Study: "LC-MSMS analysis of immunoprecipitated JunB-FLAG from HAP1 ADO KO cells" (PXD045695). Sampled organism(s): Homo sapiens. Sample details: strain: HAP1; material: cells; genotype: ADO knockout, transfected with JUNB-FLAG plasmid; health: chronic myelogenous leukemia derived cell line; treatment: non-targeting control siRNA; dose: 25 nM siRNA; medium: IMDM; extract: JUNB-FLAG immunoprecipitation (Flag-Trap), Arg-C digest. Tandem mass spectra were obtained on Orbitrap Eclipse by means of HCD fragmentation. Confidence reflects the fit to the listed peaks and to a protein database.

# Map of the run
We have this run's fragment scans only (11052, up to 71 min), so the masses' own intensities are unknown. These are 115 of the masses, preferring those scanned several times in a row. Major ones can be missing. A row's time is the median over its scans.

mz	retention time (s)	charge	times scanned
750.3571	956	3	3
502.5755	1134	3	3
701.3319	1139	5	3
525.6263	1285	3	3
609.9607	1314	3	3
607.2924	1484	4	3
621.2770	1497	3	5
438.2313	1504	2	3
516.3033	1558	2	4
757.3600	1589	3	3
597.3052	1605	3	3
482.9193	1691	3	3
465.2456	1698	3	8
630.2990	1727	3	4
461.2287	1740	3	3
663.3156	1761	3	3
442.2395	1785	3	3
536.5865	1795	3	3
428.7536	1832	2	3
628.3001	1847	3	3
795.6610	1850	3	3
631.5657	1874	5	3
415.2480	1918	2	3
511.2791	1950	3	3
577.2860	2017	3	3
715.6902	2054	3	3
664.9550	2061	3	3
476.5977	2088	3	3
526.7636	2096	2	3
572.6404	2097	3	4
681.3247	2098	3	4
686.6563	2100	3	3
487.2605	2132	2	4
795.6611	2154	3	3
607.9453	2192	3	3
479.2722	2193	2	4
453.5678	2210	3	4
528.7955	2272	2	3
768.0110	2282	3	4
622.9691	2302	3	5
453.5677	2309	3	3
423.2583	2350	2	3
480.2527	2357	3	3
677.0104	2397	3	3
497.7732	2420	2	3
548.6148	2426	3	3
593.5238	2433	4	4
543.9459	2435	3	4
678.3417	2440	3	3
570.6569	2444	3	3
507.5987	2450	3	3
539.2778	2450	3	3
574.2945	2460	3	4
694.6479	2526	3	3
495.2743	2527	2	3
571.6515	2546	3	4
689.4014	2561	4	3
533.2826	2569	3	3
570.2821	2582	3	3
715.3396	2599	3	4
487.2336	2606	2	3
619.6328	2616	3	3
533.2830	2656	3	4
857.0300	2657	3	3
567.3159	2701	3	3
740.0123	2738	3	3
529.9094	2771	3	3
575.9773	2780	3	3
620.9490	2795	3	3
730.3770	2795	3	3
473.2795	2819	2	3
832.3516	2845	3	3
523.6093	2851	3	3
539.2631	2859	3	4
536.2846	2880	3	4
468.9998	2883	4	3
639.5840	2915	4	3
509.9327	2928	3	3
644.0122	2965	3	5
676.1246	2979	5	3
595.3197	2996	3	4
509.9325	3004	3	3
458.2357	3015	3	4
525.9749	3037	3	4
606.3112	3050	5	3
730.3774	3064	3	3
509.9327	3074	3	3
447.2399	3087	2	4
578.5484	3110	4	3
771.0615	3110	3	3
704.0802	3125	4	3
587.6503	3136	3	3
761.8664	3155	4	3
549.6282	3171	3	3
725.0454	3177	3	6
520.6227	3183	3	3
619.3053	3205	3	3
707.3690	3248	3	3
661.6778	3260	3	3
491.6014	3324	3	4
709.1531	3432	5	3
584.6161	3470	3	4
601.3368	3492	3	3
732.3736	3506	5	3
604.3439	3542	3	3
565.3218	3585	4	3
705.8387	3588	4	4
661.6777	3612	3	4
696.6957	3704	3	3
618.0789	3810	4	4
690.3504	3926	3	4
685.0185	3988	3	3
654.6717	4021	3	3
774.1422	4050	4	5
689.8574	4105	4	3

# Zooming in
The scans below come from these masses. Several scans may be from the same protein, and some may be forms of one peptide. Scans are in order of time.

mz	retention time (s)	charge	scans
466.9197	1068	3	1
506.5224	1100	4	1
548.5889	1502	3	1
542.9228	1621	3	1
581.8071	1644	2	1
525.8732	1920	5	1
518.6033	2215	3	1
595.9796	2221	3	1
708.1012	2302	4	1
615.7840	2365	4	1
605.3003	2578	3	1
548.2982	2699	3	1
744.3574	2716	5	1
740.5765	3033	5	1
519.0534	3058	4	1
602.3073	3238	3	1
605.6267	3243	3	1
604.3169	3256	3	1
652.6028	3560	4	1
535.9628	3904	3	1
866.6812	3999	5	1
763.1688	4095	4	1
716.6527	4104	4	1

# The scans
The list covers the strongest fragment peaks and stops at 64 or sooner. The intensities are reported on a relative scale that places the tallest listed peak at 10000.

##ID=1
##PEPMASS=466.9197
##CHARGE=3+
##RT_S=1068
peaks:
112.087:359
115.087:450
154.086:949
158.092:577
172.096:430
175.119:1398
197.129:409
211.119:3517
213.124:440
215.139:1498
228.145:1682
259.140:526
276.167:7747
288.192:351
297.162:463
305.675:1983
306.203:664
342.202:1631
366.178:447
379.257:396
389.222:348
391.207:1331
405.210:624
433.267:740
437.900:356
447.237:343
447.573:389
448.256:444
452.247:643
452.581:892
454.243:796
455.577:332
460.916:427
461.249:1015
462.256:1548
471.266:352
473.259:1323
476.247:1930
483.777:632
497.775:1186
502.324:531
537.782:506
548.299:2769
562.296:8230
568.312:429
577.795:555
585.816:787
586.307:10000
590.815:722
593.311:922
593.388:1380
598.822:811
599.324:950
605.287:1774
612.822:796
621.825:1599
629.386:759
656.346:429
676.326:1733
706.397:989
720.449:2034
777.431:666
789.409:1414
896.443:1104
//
Fragment assignments: 112.087 [imm(R-NH3)], 158.092 [y1-NH3], 175.119 [y1], 211.119 [b2-NH3], 228.145 [b2], 259.140 [y2-NH3], 276.167 [y2], 297.162 [b5-NH3++], 305.675 [b5++], 389.222 [b7-NH3++], 391.207 [y10+++], 405.210 [y3], 454.243 [b4], 460.916 [p-H2O+++], 461.249 [p-NH3+++], 462.256 [b8++], 473.259 [y8++], 476.247 [y4], 497.775 [b9++], 537.782 [y9++], 562.296 [b10++], 577.795 [y10-NH3++], 586.307 [y10++], 593.311 [b5-NH3], 605.287 [y5], 612.822 [b11++], 676.326 [y6], 706.397 [b6-NH3], 777.431 [b7-NH3], 789.409 [y7]
Call: ARPERLAEAETR, secure

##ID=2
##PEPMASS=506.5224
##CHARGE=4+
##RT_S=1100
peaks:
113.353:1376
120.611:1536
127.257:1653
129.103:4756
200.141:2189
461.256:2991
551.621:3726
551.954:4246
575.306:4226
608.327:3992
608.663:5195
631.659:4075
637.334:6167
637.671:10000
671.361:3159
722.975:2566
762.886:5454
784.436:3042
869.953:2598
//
Fragment assignments: 200.141 [internal-AK], 461.256 [y8++], 551.621 [y15+++], 551.954 [y15+++ 13C], 575.306 [y10++], 608.327 [y17+++], 608.663 [y17+++ 13C], 637.334 [y18+++], 637.671 [y18+++ 13C], 671.361 [y6], 762.886 [y14++], 784.436 [y7]
Call: LSVAKSNSSIDHLGSHSKR, probable

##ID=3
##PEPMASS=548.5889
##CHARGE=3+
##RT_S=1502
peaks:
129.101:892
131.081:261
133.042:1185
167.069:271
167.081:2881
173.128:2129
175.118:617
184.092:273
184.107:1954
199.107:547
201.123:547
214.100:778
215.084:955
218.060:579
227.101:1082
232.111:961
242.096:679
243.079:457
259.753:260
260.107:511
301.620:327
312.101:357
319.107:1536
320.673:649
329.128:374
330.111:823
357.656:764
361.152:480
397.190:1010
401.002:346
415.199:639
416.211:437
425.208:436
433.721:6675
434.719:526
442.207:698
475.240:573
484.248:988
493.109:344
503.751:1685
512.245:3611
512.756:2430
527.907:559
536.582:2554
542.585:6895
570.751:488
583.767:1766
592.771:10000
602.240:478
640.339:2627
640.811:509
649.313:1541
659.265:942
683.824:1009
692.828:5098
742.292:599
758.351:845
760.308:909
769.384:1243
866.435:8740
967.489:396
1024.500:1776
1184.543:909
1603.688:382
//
Fragment assignments: 133.042 [imm(C(cam))], 173.128 [internal-SL-CO], 175.118 [y1], 199.107 [internal-TP], 201.123 [internal-SL], 218.060 [internal-C[+57.0215]G], 227.101 [internal-PE], 232.111 [a2], 242.096 [b2-H2O], 243.079 [b2-NH3], 260.107 [b2], 319.107 [internal-C[+57.0215]GT], 320.673 [y5++], 329.128 [b3-H2O], 330.111 [b3-NH3], 361.152 [internal-SLC[+57.0215]], 425.208 [y3], 433.721 [y7++], 442.207 [b4-H2O], 475.240 [y8-H2O++], 484.248 [y8++], 503.751 [y9-H2O++], 512.245 [y4], 512.756 [y9++], 542.585 [p-H2O+++], 583.767 [y10-H2O++], 592.771 [y10++], 602.240 [b5-H2O], 640.339 [y5], 649.313 [y11++], 659.265 [b6-H2O], 683.824 [y12-H2O++], 692.828 [y12++], 758.351 [y13++], 760.308 [b7-H2O], 769.384 [y6], 866.435 [y7], 967.489 [y8], 1024.500 [y9], 1184.543 [y10]
Call: QMSLC[+57.0215]GTPEKSSYR, secure

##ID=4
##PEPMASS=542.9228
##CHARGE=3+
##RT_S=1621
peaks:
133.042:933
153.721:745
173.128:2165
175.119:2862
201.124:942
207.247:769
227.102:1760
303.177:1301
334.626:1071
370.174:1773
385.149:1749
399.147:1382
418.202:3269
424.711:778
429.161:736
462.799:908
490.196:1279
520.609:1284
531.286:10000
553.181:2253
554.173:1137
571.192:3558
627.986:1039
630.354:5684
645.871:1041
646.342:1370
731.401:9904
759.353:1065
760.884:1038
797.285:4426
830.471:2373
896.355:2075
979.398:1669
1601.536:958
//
Fragment assignments: 133.042 [imm(C(cam))], 173.128 [internal-VT-CO], 175.119 [y1], 201.124 [internal-VT], 227.102 [internal-PE], 334.626 [b6++], 399.147 [b7++], 418.202 [y3], 490.196 [b9-H2O++], 531.286 [y4], 553.181 [b5-H2O], 571.192 [b5], 630.354 [y5], 731.401 [y6], 797.285 [b7], 830.471 [y7], 896.355 [b8], 979.398 [b9-H2O]
Call: ESHGC[+57.0215]PEVTVINER, secure

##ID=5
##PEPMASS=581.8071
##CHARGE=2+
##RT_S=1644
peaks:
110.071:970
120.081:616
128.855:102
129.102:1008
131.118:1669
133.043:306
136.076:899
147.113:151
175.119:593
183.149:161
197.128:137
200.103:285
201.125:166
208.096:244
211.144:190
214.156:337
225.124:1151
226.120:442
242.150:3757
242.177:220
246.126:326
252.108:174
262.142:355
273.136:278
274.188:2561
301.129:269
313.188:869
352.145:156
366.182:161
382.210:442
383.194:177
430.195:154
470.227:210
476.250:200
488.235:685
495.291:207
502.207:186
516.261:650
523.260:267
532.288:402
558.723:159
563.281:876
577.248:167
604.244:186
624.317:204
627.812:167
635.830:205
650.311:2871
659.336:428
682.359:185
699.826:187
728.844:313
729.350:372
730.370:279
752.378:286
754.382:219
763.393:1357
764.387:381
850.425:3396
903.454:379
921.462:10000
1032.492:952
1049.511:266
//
Fragment assignments: 175.119 [y1], 200.103 [internal-QA], 201.125 [internal-SL], 214.156 [a2], 225.124 [b2-NH3], 242.150 [b2], 273.136 [y5-H2O++], 274.188 [y2], 313.188 [b3], 382.210 [b4-H2O], 383.194 [b4-NH3], 476.250 [y4], 495.291 [b5-H2O], 516.261 [y10-H2O++], 563.281 [y5], 650.311 [y6], 763.393 [y7], 850.425 [y8], 903.454 [y9-H2O], 921.462 [y9], 1032.492 [y10-NH3], 1049.511 [y10]
Call: LQASLSSSDVR, secure

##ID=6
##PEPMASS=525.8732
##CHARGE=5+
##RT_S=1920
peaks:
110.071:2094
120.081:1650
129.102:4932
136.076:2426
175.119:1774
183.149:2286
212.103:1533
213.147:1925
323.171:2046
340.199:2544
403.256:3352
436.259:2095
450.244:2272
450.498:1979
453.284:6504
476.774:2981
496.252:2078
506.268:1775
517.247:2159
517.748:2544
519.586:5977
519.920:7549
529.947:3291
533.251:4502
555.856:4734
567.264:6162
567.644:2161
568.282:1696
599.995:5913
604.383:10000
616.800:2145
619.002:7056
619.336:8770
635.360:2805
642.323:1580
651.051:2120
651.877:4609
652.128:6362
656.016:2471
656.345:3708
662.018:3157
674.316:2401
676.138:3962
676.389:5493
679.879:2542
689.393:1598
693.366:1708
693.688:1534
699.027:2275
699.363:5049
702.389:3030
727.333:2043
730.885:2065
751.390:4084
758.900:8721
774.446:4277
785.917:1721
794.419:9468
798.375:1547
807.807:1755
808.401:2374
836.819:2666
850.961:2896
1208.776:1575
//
Fragment assignments: 110.071 [imm(H)], 136.076 [imm(Y)], 175.119 [y1], 476.774 [y8++], 496.252 [b7-H2O], 506.268 [y13+++], 529.947 [y14+++], 567.644 [y15+++], 599.995 [y16+++], 619.002 [y17+++], 619.336 [y17+++ 13C], 642.323 [b8], 662.018 [y18+++], 702.389 [y6], 751.390 [b23+++], 758.900 [y13++], 794.419 [y14++], 850.961 [y15++]
Call: AGLGGGTQEGPLAGTYKDHLKEAQAR, probable

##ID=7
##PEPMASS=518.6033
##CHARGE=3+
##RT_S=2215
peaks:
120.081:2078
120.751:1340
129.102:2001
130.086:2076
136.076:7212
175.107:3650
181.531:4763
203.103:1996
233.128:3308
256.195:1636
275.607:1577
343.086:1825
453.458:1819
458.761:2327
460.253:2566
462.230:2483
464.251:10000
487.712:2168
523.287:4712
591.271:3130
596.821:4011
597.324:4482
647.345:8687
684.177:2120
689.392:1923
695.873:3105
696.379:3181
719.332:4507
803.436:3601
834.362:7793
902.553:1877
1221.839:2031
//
Fragment assignments: 120.081 [imm(F)], 136.076 [imm(Y)], 233.128 [a2], 458.761 [y8++], 460.253 [y4], 464.251 [y12+++], 523.287 [y9++], 596.821 [y10++], 597.324 [y10++ 13C], 647.345 [y11++], 689.392 [y6], 695.873 [y12++], 696.379 [y12++ 13C], 803.436 [y7]
Call: YPTFEINTKSTPR, secure

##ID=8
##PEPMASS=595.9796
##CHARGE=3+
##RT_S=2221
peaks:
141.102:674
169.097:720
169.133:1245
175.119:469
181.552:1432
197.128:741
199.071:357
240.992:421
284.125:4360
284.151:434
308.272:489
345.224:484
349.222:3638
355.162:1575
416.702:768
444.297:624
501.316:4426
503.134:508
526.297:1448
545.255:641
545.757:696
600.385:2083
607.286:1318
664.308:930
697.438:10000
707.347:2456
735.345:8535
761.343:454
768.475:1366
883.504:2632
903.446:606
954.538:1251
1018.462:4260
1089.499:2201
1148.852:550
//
Fragment assignments: 141.102 [internal-AP-CO], 169.097 [internal-AP], 169.133 [internal-PV-CO], 175.119 [y1], 197.128 [internal-PV], 284.125 [internal-PAD], 345.224 [y3], 349.222 [y7++], 355.162 [internal-APAD], 416.702 [b8++], 444.297 [y4], 501.316 [y5], 526.297 [y11++], 545.255 [b11++], 545.757 [b11++ 13C], 600.385 [y6], 607.286 [b5], 664.308 [b6], 697.438 [y7], 707.347 [a7], 735.345 [b7], 768.475 [y8], 883.504 [y9], 954.538 [y10], 1018.462 [b10], 1089.499 [b11]
Call: YRATDGAPADAPVGVLGR, secure

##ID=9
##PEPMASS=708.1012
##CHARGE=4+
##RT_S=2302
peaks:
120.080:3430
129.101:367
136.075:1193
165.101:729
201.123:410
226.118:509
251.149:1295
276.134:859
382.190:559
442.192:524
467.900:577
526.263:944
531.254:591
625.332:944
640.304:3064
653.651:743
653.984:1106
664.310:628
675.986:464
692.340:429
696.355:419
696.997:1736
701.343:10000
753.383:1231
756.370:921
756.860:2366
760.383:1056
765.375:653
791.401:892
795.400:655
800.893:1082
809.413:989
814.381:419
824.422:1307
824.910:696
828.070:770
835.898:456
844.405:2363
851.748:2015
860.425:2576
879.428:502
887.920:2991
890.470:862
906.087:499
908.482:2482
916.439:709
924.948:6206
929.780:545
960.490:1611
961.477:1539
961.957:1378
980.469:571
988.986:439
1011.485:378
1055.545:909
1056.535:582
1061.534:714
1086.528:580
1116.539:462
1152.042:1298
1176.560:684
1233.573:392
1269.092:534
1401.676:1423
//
Fragment assignments: 120.080 [imm(F)], 201.123 [b2], 226.118 [internal-QP], 442.192 [internal-PQDT], 467.900 [y12+++], 625.332 [b6], 664.310 [y5], 692.340 [y12-H2O++], 701.343 [y12++], 756.370 [b22+++], 756.860 [y13-NH3++], 765.375 [y13++], 791.401 [b8-H2O], 800.893 [y14++], 809.413 [b8], 835.898 [y15-NH3++], 844.405 [y15++], 887.920 [y16++], 890.470 [b9-H2O], 906.087 [y25+++], 908.482 [b9], 960.490 [y8], 1055.545 [b10], 1061.534 [y9], 1176.560 [y10], 1401.676 [y12]
Call: LSLSHSPSVFSSAQPQDTPKATVC[+57.0215]ER, secure

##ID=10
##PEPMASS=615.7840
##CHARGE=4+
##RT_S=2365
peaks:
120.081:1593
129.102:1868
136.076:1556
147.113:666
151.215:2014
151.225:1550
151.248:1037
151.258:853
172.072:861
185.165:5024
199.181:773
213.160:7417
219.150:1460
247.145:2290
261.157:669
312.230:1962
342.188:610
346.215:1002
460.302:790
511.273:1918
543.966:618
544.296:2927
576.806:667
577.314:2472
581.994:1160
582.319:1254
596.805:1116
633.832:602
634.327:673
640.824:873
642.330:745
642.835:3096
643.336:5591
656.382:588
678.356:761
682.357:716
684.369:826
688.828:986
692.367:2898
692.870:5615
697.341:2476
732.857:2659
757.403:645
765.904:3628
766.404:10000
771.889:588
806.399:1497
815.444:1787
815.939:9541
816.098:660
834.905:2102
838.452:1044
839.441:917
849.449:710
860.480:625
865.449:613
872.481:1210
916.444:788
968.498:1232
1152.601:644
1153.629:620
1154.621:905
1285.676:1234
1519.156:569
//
Fragment assignments: 120.081 [imm(F)], 136.076 [imm(Y)], 172.072 [b2], 596.805 [y9++], 688.828 [y11-NH3++], 697.341 [y11++], 732.857 [y12++], 806.399 [y13++], 834.905 [y14++], 916.444 [y15++]
Call: GNAGQSNYGFANSAMERIC[+57.0215]EKR, probable

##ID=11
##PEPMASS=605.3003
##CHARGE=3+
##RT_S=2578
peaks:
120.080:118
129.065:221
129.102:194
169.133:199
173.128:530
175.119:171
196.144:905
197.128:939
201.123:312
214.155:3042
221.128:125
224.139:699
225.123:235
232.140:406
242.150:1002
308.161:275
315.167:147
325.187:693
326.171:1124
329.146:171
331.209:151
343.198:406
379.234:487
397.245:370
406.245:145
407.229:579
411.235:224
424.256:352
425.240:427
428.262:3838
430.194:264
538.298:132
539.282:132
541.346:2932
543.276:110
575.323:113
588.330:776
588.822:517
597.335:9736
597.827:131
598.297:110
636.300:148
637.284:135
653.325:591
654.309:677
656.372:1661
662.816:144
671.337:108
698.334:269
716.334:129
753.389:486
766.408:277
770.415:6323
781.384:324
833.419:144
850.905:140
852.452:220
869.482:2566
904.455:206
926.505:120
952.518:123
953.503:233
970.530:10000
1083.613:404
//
Fragment assignments: 120.080 [imm(F)], 175.119 [y1], 598.297 [y9++], 654.309 [y10-NH3++], 662.816 [y10++], 698.334 [y11++], 833.419 [y6], 850.905 [y14++], 904.455 [y7]
Call: LGTFAEYQASWKEQR, probable

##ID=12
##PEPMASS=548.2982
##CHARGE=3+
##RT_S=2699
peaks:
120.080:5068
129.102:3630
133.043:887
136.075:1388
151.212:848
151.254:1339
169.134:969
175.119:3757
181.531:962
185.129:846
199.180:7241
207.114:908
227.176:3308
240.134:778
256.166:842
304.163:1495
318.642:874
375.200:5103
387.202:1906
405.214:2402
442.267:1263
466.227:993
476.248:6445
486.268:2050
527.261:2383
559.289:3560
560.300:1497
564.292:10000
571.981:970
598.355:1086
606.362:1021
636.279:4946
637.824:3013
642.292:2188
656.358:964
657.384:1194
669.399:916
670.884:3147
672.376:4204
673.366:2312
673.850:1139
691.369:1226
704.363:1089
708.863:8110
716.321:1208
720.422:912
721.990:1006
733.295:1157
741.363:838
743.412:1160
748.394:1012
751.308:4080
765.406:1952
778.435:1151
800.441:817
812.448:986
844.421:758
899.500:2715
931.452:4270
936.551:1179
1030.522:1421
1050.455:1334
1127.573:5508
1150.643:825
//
Fragment assignments: 120.080 [imm(F)], 175.119 [y1], 185.129 [internal-LA], 199.180 [a2], 227.176 [b2], 256.166 [internal-LAA], 387.202 [y3], 466.227 [y8++], 486.268 [y4], 564.292 [y10++], 637.824 [y11++], 708.863 [y13++], 716.321 [y6], 765.406 [y14++], 844.421 [y7], 931.452 [y8], 1030.522 [y9], 1127.573 [y10]
Call: LLAAFPVSKDDVPDR, secure

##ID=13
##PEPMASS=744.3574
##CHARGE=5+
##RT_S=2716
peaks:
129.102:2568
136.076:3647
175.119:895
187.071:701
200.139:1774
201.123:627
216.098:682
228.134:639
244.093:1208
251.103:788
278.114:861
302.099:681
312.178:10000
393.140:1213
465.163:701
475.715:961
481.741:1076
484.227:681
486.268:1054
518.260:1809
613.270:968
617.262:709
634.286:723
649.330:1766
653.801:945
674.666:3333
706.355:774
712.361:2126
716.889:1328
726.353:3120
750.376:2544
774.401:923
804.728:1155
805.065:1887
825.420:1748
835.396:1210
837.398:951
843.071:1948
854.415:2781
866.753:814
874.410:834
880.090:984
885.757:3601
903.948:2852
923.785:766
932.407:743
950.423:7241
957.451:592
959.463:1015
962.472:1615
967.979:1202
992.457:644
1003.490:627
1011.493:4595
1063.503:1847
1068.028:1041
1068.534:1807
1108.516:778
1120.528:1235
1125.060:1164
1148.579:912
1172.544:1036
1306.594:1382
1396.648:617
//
Fragment assignments: 136.076 [imm(Y)], 175.119 [y1], 187.071 [internal-GE], 200.139 [b2], 201.123 [internal-LS], 216.098 [internal-SQ], 228.134 [internal-NL], 244.093 [internal-GAD], 278.114 [internal-YN], 302.099 [internal-GED], 312.178 [y2], 393.140 [internal-DYN], 465.163 [internal-YGED], 475.715 [b10++], 481.741 [y8++], 484.227 [y4], 486.268 [b6], 613.270 [y5], 649.330 [b7], 653.801 [b14++], 674.666 [y18+++], 706.355 [b8], 712.361 [y19+++], 716.889 [y13++], 726.353 [y6], 750.376 [y20+++], 774.401 [y14++], 804.728 [y21+++], 805.065 [y21+++ 13C], 825.420 [y7], 835.396 [b9], 843.071 [y22+++], 854.415 [y15++], 866.753 [y23+++], 885.757 [y24+++], 903.948 [y16++], 932.407 [b10-H2O], 950.423 [b10], 959.463 [y17-NH3++], 962.472 [y8], 967.979 [y17++], 1011.493 [y18++], 1063.503 [b11], 1068.028 [y19++], 1068.534 [y19++ 13C], 1120.528 [b12], 1125.060 [y20++], 1148.579 [y10], 1306.594 [b14]
Call: AKTGGAYGEDLGADYNLSQVC[+57.0215]DGKVSVHVIEGDHR, secure

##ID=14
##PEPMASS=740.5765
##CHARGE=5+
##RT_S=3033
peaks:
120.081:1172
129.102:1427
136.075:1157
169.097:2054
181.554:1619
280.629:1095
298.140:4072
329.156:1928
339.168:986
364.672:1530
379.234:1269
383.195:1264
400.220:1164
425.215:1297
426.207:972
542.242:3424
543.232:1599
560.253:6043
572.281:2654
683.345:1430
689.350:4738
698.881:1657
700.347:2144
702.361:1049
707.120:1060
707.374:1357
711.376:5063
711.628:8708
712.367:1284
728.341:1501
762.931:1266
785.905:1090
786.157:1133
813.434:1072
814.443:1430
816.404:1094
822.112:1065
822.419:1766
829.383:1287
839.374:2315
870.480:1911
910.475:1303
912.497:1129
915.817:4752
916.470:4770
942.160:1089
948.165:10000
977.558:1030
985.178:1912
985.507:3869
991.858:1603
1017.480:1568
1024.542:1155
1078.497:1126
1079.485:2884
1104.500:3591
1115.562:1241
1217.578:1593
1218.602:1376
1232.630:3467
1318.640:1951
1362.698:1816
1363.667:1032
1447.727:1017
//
Fragment assignments: 120.081 [imm(F)], 136.075 [imm(Y)], 169.097 [internal-PA], 298.140 [internal-PAE], 379.234 [internal-PPAL], 383.195 [b4-NH3], 400.220 [b4], 425.215 [y3], 542.242 [b5-H2O], 543.232 [b5-NH3], 560.253 [b5], 572.281 [y4], 700.347 [y5], 728.341 [b7], 829.383 [y6], 839.374 [b8-H2O], 915.817 [y24+++], 948.165 [y25+++], 1017.480 [y8], 1104.500 [y9], 1115.562 [y19++], 1217.578 [y10], 1218.602 [b12-NH3], 1232.630 [y21++], 1318.640 [y11]
Call: QSLAC[+57.0215]PAEPPALPHGLEKDQIKTLSTSEQFYSR, probable

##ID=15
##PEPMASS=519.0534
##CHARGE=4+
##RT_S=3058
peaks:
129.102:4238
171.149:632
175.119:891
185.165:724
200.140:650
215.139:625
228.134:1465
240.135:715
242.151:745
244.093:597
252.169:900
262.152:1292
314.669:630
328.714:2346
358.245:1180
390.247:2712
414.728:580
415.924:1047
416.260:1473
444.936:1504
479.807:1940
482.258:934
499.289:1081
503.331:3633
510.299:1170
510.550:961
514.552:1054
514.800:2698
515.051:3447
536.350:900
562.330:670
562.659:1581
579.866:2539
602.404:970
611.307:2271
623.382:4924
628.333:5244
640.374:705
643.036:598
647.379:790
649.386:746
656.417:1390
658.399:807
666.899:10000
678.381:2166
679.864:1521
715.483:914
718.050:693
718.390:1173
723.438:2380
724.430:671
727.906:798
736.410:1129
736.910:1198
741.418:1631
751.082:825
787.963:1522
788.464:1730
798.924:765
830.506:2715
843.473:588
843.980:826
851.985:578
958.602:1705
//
Fragment assignments: 175.119 [y1], 240.135 [b2-H2O], 242.151 [internal-LQ], 252.169 [y4++], 262.152 [y2], 314.669 [b5++], 358.245 [y6++], 390.247 [y3], 414.728 [b7++], 415.924 [y11+++], 416.260 [y11+++ 13C], 444.936 [y12+++], 479.807 [y8++], 482.258 [b4-NH3], 499.289 [b4], 503.331 [y4], 514.552 [p-H2O++++], 514.800 [p-NH3++++], 515.051 [p-NH3++++ 13C], 536.350 [y9++], 579.866 [y10++], 602.404 [y5], 611.307 [b5-NH3], 623.382 [y11++], 628.333 [b5], 666.899 [y12++], 679.864 [b12++], 715.483 [y6], 723.438 [y13++], 736.410 [b13++], 736.910 [b13++ 13C], 741.418 [b6], 787.963 [y14++], 788.464 [y14++ 13C], 830.506 [y7], 843.473 [y15-NH3++], 843.980 [y15-NH3++ 13C], 851.985 [y15++], 958.602 [y8]
Call: KELQELSSSIKDLVLKSR, secure

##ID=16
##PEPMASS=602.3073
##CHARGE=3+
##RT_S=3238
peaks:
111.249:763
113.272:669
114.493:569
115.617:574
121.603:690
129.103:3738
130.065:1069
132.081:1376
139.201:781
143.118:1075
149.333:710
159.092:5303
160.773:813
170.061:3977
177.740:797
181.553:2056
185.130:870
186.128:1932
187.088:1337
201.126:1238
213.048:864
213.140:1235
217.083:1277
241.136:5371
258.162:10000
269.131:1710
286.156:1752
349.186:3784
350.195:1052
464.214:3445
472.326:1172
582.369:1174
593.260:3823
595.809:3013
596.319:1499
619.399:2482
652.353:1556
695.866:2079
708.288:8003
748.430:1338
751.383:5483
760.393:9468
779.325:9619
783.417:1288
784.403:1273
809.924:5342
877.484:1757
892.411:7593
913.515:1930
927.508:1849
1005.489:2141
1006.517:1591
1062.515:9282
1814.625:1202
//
Fragment assignments: 159.092 [imm(W)], 185.130 [internal-LA], 201.126 [internal-SL], 217.083 [internal-ES], 258.162 [a2], 286.156 [b2], 349.186 [y3], 464.214 [y4], 593.260 [y5], 595.809 [y11++], 652.353 [y12++], 695.866 [y13++], 708.288 [y6], 751.383 [y14-H2O++], 760.393 [y14++], 779.325 [y7], 783.417 [b7-NH3], 809.924 [y15++], 892.411 [y8], 913.515 [b8], 1005.489 [y9], 1062.515 [y10]
Call: WVESLKGILADEDSSR, secure

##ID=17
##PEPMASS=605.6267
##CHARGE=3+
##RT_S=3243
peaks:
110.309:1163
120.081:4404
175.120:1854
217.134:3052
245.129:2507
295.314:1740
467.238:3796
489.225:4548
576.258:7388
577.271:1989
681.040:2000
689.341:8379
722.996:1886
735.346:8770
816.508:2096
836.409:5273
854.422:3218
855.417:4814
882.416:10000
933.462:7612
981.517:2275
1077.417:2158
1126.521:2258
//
Fragment assignments: 120.081 [imm(F)], 175.120 [y1], 217.134 [internal-FP-CO], 245.129 [internal-FP], 467.238 [y8++], 489.225 [y4], 576.258 [y5], 689.341 [y6], 735.346 [b7], 836.409 [y7], 854.422 [a8], 855.417 [y15-H2O++], 882.416 [b8], 933.462 [y8], 1126.521 [b10]
Call: SGRYEAAFPFLSPC[+57.0215]GR, probable

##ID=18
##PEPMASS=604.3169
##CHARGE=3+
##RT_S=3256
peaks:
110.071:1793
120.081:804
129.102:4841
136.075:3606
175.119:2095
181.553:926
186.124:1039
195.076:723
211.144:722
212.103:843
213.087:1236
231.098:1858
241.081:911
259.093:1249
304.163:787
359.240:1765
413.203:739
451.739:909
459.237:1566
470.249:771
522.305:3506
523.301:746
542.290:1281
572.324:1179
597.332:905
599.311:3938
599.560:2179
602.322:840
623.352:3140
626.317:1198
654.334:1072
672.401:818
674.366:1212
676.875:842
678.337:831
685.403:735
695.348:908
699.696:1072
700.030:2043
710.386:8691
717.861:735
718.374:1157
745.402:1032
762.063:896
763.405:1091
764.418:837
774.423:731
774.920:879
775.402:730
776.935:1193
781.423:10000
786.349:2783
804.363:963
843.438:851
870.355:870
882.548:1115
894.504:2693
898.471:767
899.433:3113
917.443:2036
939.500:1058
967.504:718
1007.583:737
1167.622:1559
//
Fragment assignments: 136.075 [imm(Y)], 175.119 [y1], 186.124 [internal-GK], 231.098 [a2], 241.081 [b2-H2O], 259.093 [b2], 359.240 [y3], 459.237 [internal-LGKC[+57.0215]], 522.305 [y4], 623.352 [y5], 626.317 [b6-H2O], 676.875 [y12++], 710.386 [y6], 717.861 [b13-H2O++], 763.405 [y7-H2O], 776.935 [y14++], 781.423 [y7], 786.349 [b7-H2O], 804.363 [b7], 894.504 [y8], 899.433 [b8-H2O], 917.443 [b8], 1007.583 [y9], 1167.622 [y10]
Call: EESLGKC[+57.0215]LLASTYLAR, secure

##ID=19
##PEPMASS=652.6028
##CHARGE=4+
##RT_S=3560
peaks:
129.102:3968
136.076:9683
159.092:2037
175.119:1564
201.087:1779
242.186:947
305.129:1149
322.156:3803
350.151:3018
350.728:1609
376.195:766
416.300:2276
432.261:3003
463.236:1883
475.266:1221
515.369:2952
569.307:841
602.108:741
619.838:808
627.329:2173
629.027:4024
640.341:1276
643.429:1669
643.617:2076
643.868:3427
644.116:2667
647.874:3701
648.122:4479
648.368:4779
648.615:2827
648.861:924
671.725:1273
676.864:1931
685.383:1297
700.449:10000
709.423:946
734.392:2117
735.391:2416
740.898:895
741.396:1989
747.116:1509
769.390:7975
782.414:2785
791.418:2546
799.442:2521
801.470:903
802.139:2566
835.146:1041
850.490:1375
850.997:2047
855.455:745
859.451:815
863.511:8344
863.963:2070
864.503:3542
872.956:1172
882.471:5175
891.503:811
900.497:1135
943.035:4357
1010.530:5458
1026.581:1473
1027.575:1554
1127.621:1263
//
Fragment assignments: 136.076 [imm(Y)], 175.119 [y1], 201.087 [internal-AE], 242.186 [internal-LK], 350.728 [y6++], 376.195 [b7-H2O++], 416.300 [y3], 432.261 [y7++], 515.369 [y4], 569.307 [b5], 619.838 [y10-NH3++], 627.329 [b11++], 640.341 [b6], 643.429 [y5], 676.864 [b12++], 700.449 [y6], 735.391 [y12++], 740.898 [b13++], 741.396 [a7], 769.390 [b7], 782.414 [b14-H2O++], 791.418 [b14++], 799.442 [y13++], 863.511 [y7], 872.956 [b15++], 882.471 [b8], 1010.530 [b9], 1026.581 [y8], 1127.621 [y9]
Call: [+42.0106]-AALRDAEIQKDVQTYYGQVLKR, secure

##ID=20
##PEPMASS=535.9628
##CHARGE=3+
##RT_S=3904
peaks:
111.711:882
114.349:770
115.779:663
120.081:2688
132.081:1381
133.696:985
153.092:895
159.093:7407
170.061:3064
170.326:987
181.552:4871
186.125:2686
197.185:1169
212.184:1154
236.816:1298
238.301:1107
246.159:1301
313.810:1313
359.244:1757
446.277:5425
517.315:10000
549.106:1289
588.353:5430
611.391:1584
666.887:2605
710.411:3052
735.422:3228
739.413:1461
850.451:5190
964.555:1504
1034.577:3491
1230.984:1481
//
Fragment assignments: 120.081 [imm(F)], 159.093 [imm(W)], 186.125 [internal-GK], 246.159 [y2], 359.244 [y3], 446.277 [y4], 517.315 [y5], 588.353 [y6], 666.887 [y13++], 710.411 [y14++], 735.422 [y7], 850.451 [y8], 1034.577 [y10]
Call: WSIGKAIDFAASLAR, secure

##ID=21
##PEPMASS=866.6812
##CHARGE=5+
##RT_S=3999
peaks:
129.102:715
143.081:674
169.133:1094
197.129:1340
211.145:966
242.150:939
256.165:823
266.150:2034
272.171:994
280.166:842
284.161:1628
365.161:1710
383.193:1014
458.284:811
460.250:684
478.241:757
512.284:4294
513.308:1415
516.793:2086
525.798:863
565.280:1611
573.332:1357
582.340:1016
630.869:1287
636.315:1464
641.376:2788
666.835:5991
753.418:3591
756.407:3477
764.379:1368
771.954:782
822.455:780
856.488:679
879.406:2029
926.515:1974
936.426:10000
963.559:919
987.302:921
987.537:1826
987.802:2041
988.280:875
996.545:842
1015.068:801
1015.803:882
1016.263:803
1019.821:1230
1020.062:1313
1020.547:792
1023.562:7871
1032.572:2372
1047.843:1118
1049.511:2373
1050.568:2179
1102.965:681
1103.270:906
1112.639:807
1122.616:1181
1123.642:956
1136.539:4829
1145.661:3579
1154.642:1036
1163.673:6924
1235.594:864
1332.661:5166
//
Fragment assignments: 143.081 [b2], 256.165 [b3], 272.171 [y2], 284.161 [y5-NH3++], 383.193 [internal-PGLD], 458.284 [internal-KMVV], 512.284 [y10++], 513.308 [y4], 641.376 [y6], 756.407 [y7], 926.515 [y9], 996.545 [b9], 1023.562 [y10], 1102.965 [b30+++], 1122.616 [y11]
Call: AALQEELQLC[+57.0215]KGLVQALQTKVTQQGLKMVVPGLDGAQIPR, probable

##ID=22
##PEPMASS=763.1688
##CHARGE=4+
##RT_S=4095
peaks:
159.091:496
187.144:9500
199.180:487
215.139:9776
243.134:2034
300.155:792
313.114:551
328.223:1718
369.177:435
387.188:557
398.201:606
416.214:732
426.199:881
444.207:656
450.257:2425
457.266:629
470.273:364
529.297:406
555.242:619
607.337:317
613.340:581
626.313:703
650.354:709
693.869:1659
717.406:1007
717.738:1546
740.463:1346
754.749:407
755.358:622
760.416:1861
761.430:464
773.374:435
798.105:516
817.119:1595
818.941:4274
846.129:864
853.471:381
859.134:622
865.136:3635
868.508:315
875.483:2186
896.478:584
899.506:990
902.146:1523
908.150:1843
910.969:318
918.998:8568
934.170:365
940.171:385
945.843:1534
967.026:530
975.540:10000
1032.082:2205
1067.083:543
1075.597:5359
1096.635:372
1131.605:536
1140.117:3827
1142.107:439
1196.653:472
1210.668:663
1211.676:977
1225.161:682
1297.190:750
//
Fragment assignments: 187.144 [a2], 215.139 [b2], 243.134 [internal-LE], 300.155 [internal-LEG], 328.223 [b3], 387.188 [internal-LEGS], 450.257 [y8++], 457.266 [b4], 650.354 [y12++], 693.869 [y13++], 717.406 [y20+++], 717.738 [y20+++ 13C], 760.416 [y21+++], 798.105 [y22+++], 817.119 [y23+++], 818.941 [y15++], 846.129 [y24+++], 865.136 [y25+++], 875.483 [y16++], 899.506 [y8], 908.150 [y26+++], 918.998 [y17++], 945.843 [y27+++], 967.026 [b19-H2O++], 975.540 [y18++], 1032.082 [y19++], 1067.083 [b21-H2O++], 1075.597 [y20++], 1131.605 [y21-NH3++], 1140.117 [y21++], 1196.653 [y22++], 1297.190 [y25++]
Call: TLLEGSGLESIISIIHSSLAEPRVSVREG, secure

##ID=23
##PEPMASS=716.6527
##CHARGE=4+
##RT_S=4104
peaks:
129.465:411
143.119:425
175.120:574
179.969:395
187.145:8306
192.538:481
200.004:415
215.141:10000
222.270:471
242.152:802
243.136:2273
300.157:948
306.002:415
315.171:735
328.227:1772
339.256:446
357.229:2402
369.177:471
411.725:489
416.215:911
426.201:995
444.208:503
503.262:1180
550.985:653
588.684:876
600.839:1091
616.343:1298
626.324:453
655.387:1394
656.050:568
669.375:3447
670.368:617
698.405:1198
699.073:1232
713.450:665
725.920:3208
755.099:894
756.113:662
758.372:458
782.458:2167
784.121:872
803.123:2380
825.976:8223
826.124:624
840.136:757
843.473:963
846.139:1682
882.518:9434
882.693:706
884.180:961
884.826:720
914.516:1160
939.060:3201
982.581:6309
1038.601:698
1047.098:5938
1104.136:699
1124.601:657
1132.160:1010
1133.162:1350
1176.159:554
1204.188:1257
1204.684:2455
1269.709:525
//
Relative to scan 22, this peptide measures about 186.06 Da lighter. The peaks in common include that scan's b2 and b3. Moved by the same mass, divided by the ion's charge: scan 22's y8 to 713.450 (y6 here), y8++ to 357.229 (y6++ here), y13++ to 600.839 (y11++ here), y15++ to 725.920 (y13++ here), y16++ to 782.458 (y14++ here).
Fragment assignments: 175.120 [y1], 187.145 [a2], 215.141 [b2], 243.136 [internal-LE], 300.157 [internal-LEG], 315.171 [internal-GSGL], 328.227 [b3], 357.229 [y6++], 550.985 [y15+++], 588.684 [y16+++], 600.839 [y11++], 655.387 [y18+++], 669.375 [y12++], 698.405 [y19+++], 713.450 [y6], 725.920 [y13++], 755.099 [y21+++], 782.458 [y14++], 784.121 [y22+++], 803.123 [y23+++], 825.976 [y15++], 846.139 [y24+++], 882.518 [y16++], 939.060 [y17++], 982.581 [y18++], 1038.601 [y19-NH3++], 1047.098 [y19++], 1124.601 [b22++], 1132.160 [y21++], 1204.188 [y23++], 1204.684 [y23++ 13C]
Call: TLLEGSGLESIISIIHSSLAEPRVSVR, secure

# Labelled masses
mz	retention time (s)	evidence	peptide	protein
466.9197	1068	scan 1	ARPERLAEAETR	SHROOM2
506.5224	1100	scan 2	LSVAKSNSSIDHLGSHSKR	SHROOM2
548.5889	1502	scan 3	QMSLC[+57.0215]GTPEKSSYR	USP24
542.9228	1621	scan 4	ESHGC[+57.0215]PEVTVINER	ZFAND1
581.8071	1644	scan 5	LQASLSSSDVR	SHROOM2
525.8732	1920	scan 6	AGLGGGTQEGPLAGTYKDHLKEAQAR	SHROOM2
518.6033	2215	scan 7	YPTFEINTKSTPR	PLEKHG1
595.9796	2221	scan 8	YRATDGAPADAPVGVLGR	SHROOM2
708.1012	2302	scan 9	LSLSHSPSVFSSAQPQDTPKATVC[+57.0215]ER	SHROOM2
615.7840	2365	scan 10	GNAGQSNYGFANSAMERIC[+57.0215]EKR	FASN
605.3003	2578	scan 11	LGTFAEYQASWKEQR	SHROOM2
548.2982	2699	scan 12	LLAAFPVSKDDVPDR	PLEKHG1
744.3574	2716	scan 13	AKTGGAYGEDLGADYNLSQVC[+57.0215]DGKVSVHVIEGDHR	FASN
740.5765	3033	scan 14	QSLAC[+57.0215]PAEPPALPHGLEKDQIKTLSTSEQFYSR	SHROOM2
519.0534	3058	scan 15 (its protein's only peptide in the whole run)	KELQELSSSIKDLVLKSR	UFL1 (rests on one peptide)
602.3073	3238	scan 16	WVESLKGILADEDSSR	FASN
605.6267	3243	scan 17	SGRYEAAFPFLSPC[+57.0215]GR	C8orf82
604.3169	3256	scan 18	EESLGKC[+57.0215]LLASTYLAR	USP24
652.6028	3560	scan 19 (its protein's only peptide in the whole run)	[+42.0106]-AALRDAEIQKDVQTYYGQVLKR	AS3MT (rests on one peptide)
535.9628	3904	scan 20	WSIGKAIDFAASLAR	ZFAND1
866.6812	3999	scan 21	AALQEELQLC[+57.0215]KGLVQALQTKVTQQGLKMVVPGLDGAQIPR	FASN
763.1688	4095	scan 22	TLLEGSGLESIISIIHSSLAEPRVSVREG	FASN
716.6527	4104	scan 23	TLLEGSGLESIISIIHSSLAEPRVSVR	FASN

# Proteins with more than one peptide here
- Scans 1, 2, 5, 6, 8, 9, 11 and 14: 8 peptides of Protein Shroom2 (SHROOM2, Q13796). These scans cover residues 8-19, 188-206, 408-418, 665-690, 870-884, 1075-1092, 1109-1134 and 1227-1259 of its 1616 residues.
- Scans 3 and 18: 2 peptides of Ubiquitin carboxyl-terminal hydrolase 24 (USP24, Q9UPU5). These scans cover residues 147-162 and 1283-1296 of its 2620 residues.
- Scans 4 and 20: 2 peptides of AN1-type zinc finger protein 1 (ZFAND1, Q8TCF1). These scans cover residues 40-53 and 187-201 of its 268 residues.
- Scans 7 and 12: 2 peptides of Pleckstrin homology domain-containing family G member 1 (PLEKHG1, Q9ULL1). These scans cover residues 857-871 and 1109-1121 of its 1385 residues.
- Scans 10, 13, 16, 21, 22 and 23: 6 peptides of Fatty acid synthase (FASN, P49327). These scans cover residues 1132-1171, 1424-1439, 2027-2048 and 2448-2511 of its 2511 residues.